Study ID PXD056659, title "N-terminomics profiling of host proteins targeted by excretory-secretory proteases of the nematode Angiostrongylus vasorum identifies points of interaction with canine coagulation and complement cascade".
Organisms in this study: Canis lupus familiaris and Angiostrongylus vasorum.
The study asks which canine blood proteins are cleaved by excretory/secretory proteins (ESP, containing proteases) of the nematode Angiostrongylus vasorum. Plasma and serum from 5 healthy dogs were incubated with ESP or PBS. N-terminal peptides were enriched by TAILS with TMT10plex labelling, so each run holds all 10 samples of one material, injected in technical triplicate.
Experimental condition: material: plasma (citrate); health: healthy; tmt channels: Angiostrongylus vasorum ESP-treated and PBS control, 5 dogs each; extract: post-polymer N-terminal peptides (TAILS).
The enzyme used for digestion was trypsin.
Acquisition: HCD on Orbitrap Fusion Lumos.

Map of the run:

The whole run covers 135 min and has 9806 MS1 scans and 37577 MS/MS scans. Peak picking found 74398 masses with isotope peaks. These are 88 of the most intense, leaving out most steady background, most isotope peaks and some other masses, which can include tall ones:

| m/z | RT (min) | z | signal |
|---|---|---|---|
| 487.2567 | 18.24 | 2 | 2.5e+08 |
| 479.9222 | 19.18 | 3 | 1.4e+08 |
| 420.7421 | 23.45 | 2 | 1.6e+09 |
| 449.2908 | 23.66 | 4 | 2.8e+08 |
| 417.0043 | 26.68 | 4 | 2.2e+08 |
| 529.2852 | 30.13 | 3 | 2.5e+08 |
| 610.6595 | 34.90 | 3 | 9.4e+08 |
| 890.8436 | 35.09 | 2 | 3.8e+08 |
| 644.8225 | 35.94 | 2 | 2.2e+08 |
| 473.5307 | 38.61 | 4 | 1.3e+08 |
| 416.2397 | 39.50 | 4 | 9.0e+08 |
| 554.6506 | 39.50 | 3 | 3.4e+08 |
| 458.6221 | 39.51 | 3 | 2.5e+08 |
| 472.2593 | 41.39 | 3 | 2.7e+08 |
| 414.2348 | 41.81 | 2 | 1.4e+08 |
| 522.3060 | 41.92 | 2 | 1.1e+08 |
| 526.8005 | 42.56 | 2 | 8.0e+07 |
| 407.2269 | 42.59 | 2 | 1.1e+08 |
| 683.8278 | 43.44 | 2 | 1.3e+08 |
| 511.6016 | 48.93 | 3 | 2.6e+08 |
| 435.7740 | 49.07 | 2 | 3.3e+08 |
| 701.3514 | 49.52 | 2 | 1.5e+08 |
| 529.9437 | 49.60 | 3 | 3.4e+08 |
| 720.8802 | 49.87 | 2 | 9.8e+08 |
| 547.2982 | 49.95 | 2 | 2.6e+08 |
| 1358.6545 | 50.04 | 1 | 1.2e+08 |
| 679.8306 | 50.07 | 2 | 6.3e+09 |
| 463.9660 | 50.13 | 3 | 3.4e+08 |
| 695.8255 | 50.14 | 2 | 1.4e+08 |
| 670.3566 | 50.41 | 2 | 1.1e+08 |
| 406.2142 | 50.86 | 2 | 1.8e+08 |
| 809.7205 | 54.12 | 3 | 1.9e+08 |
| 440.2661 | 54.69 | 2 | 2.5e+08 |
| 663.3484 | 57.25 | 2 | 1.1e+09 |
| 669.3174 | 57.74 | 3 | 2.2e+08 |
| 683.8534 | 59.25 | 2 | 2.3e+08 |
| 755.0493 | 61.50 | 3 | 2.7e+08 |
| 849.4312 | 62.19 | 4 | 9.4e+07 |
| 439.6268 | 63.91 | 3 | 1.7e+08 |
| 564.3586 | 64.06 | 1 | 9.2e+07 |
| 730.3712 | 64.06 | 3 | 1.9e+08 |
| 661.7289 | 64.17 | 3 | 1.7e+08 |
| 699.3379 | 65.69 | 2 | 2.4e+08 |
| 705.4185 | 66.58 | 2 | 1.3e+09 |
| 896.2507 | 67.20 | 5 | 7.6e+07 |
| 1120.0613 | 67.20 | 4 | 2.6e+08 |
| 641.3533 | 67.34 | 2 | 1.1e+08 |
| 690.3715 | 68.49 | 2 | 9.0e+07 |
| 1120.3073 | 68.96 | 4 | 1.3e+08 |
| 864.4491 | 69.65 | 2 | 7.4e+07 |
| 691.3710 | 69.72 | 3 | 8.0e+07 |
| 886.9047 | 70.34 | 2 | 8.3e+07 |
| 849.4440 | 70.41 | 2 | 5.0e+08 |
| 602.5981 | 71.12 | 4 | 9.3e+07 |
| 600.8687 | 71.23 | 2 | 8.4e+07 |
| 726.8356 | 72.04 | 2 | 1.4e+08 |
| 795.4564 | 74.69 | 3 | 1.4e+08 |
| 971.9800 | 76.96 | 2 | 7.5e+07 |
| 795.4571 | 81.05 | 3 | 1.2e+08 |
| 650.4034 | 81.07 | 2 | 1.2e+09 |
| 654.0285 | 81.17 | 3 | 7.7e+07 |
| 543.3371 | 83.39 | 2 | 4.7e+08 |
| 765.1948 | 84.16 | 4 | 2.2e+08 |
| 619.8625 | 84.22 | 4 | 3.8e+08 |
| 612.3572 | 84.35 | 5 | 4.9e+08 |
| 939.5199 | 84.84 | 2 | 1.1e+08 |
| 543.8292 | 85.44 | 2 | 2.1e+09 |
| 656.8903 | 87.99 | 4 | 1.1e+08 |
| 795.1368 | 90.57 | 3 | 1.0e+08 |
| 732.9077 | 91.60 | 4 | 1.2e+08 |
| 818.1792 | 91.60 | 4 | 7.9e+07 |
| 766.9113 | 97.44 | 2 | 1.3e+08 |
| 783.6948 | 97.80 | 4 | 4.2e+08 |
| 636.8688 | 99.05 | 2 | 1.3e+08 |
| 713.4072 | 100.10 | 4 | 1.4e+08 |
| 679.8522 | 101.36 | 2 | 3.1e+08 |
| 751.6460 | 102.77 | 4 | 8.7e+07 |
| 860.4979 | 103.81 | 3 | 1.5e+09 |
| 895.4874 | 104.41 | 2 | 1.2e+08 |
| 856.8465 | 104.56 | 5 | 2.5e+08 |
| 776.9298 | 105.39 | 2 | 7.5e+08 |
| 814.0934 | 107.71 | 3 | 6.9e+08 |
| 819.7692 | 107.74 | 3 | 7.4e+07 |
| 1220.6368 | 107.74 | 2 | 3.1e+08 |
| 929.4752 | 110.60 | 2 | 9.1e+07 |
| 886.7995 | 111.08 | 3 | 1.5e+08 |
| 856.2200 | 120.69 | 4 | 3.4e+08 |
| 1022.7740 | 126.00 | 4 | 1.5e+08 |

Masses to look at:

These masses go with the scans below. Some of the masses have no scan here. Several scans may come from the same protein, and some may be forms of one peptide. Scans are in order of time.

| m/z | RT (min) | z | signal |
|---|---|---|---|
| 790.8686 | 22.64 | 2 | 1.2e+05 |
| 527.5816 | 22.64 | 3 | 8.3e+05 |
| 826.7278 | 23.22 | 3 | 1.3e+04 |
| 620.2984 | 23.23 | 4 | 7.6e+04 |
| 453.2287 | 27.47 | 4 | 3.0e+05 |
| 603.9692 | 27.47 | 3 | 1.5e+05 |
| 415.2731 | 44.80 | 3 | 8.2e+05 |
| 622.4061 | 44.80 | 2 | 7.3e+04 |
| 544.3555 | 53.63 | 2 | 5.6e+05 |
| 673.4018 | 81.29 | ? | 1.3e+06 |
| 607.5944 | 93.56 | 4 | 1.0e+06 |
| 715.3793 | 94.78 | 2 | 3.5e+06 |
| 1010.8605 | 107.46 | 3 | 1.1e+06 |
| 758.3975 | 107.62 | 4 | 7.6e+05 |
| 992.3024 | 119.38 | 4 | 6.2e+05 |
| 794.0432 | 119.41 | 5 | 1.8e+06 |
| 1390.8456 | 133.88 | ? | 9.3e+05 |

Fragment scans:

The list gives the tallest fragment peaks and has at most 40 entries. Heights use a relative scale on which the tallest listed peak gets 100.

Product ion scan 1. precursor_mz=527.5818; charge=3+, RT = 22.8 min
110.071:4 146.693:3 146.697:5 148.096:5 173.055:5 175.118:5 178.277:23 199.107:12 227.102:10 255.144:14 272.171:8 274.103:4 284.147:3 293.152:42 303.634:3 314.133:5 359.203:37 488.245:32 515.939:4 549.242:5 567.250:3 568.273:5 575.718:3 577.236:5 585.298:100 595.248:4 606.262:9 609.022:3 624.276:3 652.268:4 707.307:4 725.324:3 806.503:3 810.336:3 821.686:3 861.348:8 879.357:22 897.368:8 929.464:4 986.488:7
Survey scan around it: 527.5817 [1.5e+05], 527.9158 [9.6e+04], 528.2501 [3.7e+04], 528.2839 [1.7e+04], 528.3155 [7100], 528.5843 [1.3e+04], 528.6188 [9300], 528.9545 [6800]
Peptide call: GDTPSHGTGSVPESPR
Certainty: firm
Explained peaks: y1+ 175.118, y2+ 272.171, y3+ 359.203, y4+ 488.245, y5+ 585.298, y5++ 293.152, y9+ 929.464, y10+ 986.488, b2+ 173.055, b3+ 274.103, b6+ 595.248, b7+ 652.268, b9+ 810.336, b10+ 897.368, y2-NH3+ 255.144, y5-NH3+ 568.273, y5-H2O++ 284.147, b6-H2O+ 577.236, b10-H2O+ 879.357, a6+ 567.250, a7+ 624.276, internal TP 199.107, internal PE 227.102, internal DTP 314.133, imm H 110.071

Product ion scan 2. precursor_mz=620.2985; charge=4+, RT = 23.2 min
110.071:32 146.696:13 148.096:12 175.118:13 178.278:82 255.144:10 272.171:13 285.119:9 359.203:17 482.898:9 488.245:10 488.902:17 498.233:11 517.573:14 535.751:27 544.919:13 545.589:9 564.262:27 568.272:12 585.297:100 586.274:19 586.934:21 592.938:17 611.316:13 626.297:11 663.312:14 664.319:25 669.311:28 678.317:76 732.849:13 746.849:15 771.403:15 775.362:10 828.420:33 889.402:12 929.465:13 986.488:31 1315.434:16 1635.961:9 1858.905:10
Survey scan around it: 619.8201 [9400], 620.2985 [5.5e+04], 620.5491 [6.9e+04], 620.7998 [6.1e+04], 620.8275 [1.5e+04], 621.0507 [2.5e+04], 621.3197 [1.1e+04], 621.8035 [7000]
Relative to scan 1, this peptide measures about 897.44 Da heavier. Shared peaks include that scan's y1+, y2+, y3+, y4+, y5+, y9+ and y10+.
Peptide call: LDRDGNARGDTPSHGTGSVPESPR
Certainty: firm
Explained peaks: y1+ 175.118, y2+ 272.171, y3+ 359.203, y4+ 488.245, y5+ 585.297, y7+ 771.403, y8+ 828.420, y9+ 929.465, y10+ 986.488, b10++ 535.751, b11++ 586.274, b13++ 678.317, b14++ 746.849, b14+++ 498.233, b15++ 775.362, b20+++ 664.319, y2-NH3+ 255.144, y5-NH3+ 568.272, b13-H2O++ 669.311, b18-NH3++ 889.402, imm H 110.071

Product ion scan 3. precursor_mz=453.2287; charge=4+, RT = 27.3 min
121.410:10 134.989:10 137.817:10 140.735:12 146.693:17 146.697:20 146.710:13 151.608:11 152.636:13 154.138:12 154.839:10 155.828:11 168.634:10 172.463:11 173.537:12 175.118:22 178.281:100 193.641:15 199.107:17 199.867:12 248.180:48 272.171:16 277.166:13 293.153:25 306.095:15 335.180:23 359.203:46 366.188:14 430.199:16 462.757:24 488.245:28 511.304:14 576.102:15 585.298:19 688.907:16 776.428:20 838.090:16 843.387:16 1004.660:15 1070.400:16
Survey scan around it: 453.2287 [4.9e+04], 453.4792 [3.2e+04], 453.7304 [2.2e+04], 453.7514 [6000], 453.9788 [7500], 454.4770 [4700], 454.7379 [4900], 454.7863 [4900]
Against scan 1, this peptide measures about 229.16 Da heavier. Recurring here: that scan's y1+, y2+, y3+, y4+, y5+ and y5++.
Peptide call: [TMT6plex]-GDTPSHGTGSVPESPR
Certainty: good
Explained peaks: y1+ 175.118, y2+ 272.171, y3+ 359.203, y4+ 488.245, y5+ 585.298, y5++ 293.153

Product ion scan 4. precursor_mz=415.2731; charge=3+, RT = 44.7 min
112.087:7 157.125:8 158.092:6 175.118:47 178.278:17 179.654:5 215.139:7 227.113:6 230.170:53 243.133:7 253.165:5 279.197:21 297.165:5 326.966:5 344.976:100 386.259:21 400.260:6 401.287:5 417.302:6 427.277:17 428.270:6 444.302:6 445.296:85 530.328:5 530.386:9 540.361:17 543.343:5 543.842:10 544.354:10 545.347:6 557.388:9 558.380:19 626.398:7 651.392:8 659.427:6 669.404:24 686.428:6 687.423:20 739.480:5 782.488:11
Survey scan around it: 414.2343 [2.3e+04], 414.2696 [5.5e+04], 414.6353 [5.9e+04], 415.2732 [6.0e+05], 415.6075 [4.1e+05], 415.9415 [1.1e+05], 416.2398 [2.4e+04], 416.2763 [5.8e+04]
Peptide call: SK[TMT6plex]IEILRR
Certainty: firm
Explained peaks: y1+ 175.118, y3+ 444.302, y4+ 557.388, y4++ 279.197, y5+ 686.428, y6++ 400.260, y7+++ 386.259, b2+ 445.296, b3+ 558.380, b4+ 687.423, y1-NH3+ 158.092, y3-NH3+ 427.277, b2-NH3+ 428.270, a2+ 417.302, a3+ 530.386, a4+ 659.427, internal IE-CO 215.139, internal IE 243.133, imm R-NH3 112.087, whole tag 230.170

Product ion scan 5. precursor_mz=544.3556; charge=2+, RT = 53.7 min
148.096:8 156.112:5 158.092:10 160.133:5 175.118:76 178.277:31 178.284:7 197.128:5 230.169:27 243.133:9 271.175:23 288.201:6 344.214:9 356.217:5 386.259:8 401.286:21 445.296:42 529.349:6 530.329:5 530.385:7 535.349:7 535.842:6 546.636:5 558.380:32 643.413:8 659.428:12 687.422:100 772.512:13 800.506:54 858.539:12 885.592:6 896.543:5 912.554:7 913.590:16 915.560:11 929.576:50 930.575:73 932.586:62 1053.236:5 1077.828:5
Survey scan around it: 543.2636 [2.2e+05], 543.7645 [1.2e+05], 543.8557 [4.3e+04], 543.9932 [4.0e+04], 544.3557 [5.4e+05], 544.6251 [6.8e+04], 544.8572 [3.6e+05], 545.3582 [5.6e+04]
Compared with scan 4, the neutral mass is about 156.10 Da lighter. Recurring here: that scan's b2+, b3+, b4+ and y1+. Shifted by that mass: that scan's y3+ to 288.201 (y2+ here), y4+ to 401.286 (y3+ here), y5+ to 530.329 (y4+ here).
Peptide call: SK[TMT6plex]IEILR
Certainty: firm
Explained peaks: y1+ 175.118, y2+ 288.201, y3+ 401.286, y4+ 530.329, y5+ 643.413, b2+ 445.296, b3+ 558.380, b4+ 687.422, b4++ 344.214, b5+ 800.506, b6+ 913.590, y1-NH3+ 158.092, y2-NH3+ 271.175, a3+ 530.385, a4+ 659.428, a5+ 772.512, a6+ 885.592, prec-H2O++ 535.349, prec-NH3++ 535.842, internal IE 243.133, internal IEI 356.217, whole tag 230.169

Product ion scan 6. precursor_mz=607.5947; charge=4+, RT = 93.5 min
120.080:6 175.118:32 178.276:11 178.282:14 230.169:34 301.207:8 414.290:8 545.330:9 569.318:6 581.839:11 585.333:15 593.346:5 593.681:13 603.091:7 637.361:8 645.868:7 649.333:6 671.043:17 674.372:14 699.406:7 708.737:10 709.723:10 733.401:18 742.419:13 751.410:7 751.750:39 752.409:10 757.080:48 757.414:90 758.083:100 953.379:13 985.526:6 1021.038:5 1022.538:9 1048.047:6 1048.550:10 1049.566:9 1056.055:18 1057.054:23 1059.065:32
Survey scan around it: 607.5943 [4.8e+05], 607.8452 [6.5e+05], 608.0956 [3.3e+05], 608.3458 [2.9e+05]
Peptide call: [TMT6plex]-ALMEMK[TMT6plex]QMK[TMT6plex]MTLER
Certainty: firm
Explained peaks: y1+ 175.118, y5+ 649.333, y7++ 569.318, y10+++ 585.333, y13+++ 709.723, b1+ 301.207, b2+ 414.290, b3+ 545.330, b4+ 674.372, b6++ 581.839, b7++ 645.868, b9+++ 593.681, b10+++ 637.361, b11+++ 671.043, b12+++ 708.737, b13+++ 751.750, prec-H2O++++ 603.091, whole tag 230.169

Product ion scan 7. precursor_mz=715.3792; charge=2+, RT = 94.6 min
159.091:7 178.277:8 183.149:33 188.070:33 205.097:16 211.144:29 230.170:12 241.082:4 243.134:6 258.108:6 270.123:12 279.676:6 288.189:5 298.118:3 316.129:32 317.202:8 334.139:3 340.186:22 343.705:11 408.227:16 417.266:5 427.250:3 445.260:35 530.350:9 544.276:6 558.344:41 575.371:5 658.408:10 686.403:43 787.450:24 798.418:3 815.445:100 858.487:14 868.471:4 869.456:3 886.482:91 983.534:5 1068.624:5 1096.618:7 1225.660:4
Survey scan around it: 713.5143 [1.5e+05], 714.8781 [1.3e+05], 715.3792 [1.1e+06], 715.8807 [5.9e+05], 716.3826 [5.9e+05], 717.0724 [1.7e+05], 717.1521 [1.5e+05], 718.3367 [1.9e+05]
Peptide call: [TMT6plex]-SQLQEAPLEW
Certainty: firm
Explained peaks: y1+ 205.097, y2+ 334.139, y4+ 544.276, b1+ 317.202, b2+ 445.260, b3+ 558.344, b4+ 686.403, b5+ 815.445, b6+ 886.482, b7+ 983.534, b8+ 1096.618, b9+ 1225.660, y2-H2O+ 316.129, b2-H2O+ 427.250, b5-NH3+ 798.418, b6-H2O+ 868.471, b6-NH3+ 869.456, a2+ 417.266, a3+ 530.350, a4+ 658.408, a5+ 787.450, a6+ 858.487, a8+ 1068.624, internal PL-CO 183.149, internal PL 211.144, internal LE 243.134, internal QE 258.108, internal PLE 340.186, imm W 159.091, whole tag 230.170

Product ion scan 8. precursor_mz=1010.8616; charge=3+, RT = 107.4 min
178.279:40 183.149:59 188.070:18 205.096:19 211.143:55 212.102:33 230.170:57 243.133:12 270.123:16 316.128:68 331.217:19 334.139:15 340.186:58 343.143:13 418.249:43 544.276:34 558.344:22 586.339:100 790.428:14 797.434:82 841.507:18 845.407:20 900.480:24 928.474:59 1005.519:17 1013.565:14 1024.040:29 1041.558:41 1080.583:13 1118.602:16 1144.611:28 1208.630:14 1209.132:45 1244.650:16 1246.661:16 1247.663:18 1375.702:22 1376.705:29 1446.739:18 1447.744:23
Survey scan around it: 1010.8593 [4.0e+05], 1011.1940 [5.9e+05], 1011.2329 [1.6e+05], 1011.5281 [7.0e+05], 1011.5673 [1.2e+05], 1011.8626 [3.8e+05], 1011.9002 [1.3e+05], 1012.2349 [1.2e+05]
Compared with scan 7, the neutral mass is about 1600.82 Da heavier. The peaks in common include scan 7's y1+, y2+ and y4+.
Peptide call: [TMT6plex]-TSPAPNMLPGDYK[TMT6plex]SQLQEAPLEW
Certainty: good
Explained peaks: y1+ 205.096, y2+ 334.139, y4+ 544.276, b1+ 331.217, b2+ 418.249, b4+ 586.339, b6+ 797.434, b7+ 928.474, b8+ 1041.558, b18++ 1208.630, y2-H2O+ 316.128, a4+ 558.344, a7+ 900.480, a8+ 1013.565, internal PLE 340.186, internal PNM 343.143, internal PGDYK[TMT6plex] 790.428, whole tag 230.170

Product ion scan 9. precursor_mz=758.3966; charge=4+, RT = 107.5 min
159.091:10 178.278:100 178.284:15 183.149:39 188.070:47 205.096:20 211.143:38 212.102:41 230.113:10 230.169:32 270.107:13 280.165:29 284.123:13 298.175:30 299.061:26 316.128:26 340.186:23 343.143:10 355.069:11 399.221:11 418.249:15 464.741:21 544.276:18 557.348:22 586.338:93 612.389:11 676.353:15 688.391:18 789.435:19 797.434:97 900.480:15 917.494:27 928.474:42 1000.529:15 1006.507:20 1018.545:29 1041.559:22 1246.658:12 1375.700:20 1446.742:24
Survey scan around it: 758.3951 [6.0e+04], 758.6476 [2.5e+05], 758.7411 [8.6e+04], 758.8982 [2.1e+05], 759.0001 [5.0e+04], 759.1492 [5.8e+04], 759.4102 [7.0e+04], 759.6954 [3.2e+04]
The same neutral mass as scan 8, in a different charge state and at about the same time. The peaks in common include that scan's b2+, b4+, b6+, b7+, b8+, y1+ and y4+.
Peptide call: [TMT6plex]-TSPAPNMLPGDYK[TMT6plex]SQLQEAPLEW
Certainty: good
Explained peaks: y1+ 205.096, y4+ 544.276, b2+ 418.249, b4+ 586.338, b6+ 797.434, b7+ 928.474, b8+ 1041.559, y2-H2O+ 316.128, a7+ 900.480, internal PGD 270.107, internal PLE 340.186, internal PNM 343.143, imm W 159.091, whole tag 230.169

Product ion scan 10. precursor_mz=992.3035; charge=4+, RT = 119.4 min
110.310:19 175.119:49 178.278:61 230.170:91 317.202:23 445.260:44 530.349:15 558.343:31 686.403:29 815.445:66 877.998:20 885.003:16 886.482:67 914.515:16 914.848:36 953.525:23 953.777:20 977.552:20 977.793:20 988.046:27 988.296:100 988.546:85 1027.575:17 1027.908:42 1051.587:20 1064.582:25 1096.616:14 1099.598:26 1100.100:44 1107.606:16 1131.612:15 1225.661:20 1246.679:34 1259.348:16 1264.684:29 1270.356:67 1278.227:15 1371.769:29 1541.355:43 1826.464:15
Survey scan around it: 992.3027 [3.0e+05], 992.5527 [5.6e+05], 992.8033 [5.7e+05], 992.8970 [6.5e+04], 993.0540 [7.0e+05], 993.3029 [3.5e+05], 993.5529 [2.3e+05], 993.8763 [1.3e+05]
Compared with scan 7, this peptide measures about 2536.44 Da heavier. The peaks in common include that scan's b1+, b2+, b3+, b4+, b5+, b6+, b8+ and b9+.
Peptide call: [TMT6plex]-SQLQEAPLEWK[TMT6plex]ALMEMK[TMT6plex]QMK[TMT6plex]MTLER
Certainty: good
Explained peaks: y1+ 175.119, y14++ 1099.598, y15++ 1278.227, y16+++ 914.515, y19+++ 1027.575, b1+ 317.202, b2+ 445.260, b3+ 558.343, b4+ 686.403, b5+ 815.445, b6+ 886.482, b8+ 1096.616, b9+ 1225.661, b11++ 885.003, b24+++ 1264.684, a3+ 530.349, prec-NH3++++ 988.046, whole tag 230.170, y16+++ iso1 914.848, prec-NH3++++ iso1 988.296, prec-NH3++++ iso2 988.546, y19+++ iso1 1027.908, y14++ iso1 1100.100

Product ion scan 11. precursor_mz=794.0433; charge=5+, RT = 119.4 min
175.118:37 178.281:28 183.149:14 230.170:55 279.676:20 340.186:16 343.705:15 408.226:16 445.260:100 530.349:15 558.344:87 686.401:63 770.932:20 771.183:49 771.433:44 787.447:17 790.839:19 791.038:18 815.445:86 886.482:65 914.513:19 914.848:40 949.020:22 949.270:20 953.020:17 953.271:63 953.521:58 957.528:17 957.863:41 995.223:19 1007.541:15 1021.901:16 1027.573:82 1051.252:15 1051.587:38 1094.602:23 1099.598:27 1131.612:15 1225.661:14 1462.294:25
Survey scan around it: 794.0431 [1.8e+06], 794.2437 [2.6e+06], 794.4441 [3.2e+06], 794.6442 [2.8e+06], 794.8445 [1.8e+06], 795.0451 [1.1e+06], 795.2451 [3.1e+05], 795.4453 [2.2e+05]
The same neutral mass as scan 10, at another charge and at about the same time. Shared peaks include that scan's b4+, b5+, b6+, b9+, y1+, y14++, y16+++ and y19+++.
Peptide call: [TMT6plex]-SQLQEAPLEWK[TMT6plex]ALMEMK[TMT6plex]QMK[TMT6plex]MTLER
Certainty: good
Explained peaks: y1+ 175.118, y12++ 1007.541, y14++ 1099.598, y16+++ 914.513, y17+++ 957.528, y18+++ 995.223, y19+++ 1027.573, y20+++ 1051.252, b2+ 445.260, b3+ 558.344, b4+ 686.401, b5+ 815.445, b6+ 886.482, b9+ 1225.661, a3+ 530.349, a5+ 787.447, internal PLE 340.186, whole tag 230.170, y16+++ iso1 914.848, y17+++ iso1 957.863, y20+++ iso1 1051.587

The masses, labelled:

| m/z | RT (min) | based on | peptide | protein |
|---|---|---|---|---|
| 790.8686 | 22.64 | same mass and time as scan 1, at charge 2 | GDTPSHGTGSVPESPR | FGA |
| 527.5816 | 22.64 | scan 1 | GDTPSHGTGSVPESPR | FGA |
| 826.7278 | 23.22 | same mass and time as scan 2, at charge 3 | LDRDGNARGDTPSHGTGSVPESPR | FGA |
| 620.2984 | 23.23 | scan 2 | LDRDGNARGDTPSHGTGSVPESPR | FGA |
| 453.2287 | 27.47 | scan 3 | [TMT6plex]-GDTPSHGTGSVPESPR | FGA |
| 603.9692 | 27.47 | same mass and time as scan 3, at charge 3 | [TMT6plex]-GDTPSHGTGSVPESPR | FGA |
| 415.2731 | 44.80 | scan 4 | SK[TMT6plex]IEILRR | FGA |
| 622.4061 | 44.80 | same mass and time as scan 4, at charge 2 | SK[TMT6plex]IEILRR | FGA |
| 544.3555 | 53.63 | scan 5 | SK[TMT6plex]IEILR | FGA |
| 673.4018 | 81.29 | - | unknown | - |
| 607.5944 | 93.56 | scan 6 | [TMT6plex]-ALMEMK[TMT6plex]QMK[TMT6plex]MTLER | FGA |
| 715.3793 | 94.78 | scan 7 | [TMT6plex]-SQLQEAPLEW | FGA |
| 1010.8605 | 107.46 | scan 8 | [TMT6plex]-TSPAPNMLPGDYK[TMT6plex]SQLQEAPLEW | FGA |
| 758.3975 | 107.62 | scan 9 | [TMT6plex]-TSPAPNMLPGDYK[TMT6plex]SQLQEAPLEW | FGA |
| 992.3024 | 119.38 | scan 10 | [TMT6plex]-SQLQEAPLEWK[TMT6plex]ALMEMK[TMT6plex]QMK[TMT6plex]MTLER | FGA |
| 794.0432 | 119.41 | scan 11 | [TMT6plex]-SQLQEAPLEWK[TMT6plex]ALMEMK[TMT6plex]QMK[TMT6plex]MTLER | FGA |
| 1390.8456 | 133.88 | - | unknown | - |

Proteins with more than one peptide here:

- Scans 1, 2, 3, 4, 5, 6, 7, 8, 9, 10 and 11: 8 peptides of Fibrinogen alpha chain (FGA, A0A8I3NBI4, Canis lupus). These scans cover residues 136-143 and 226-287 of its 907 residues.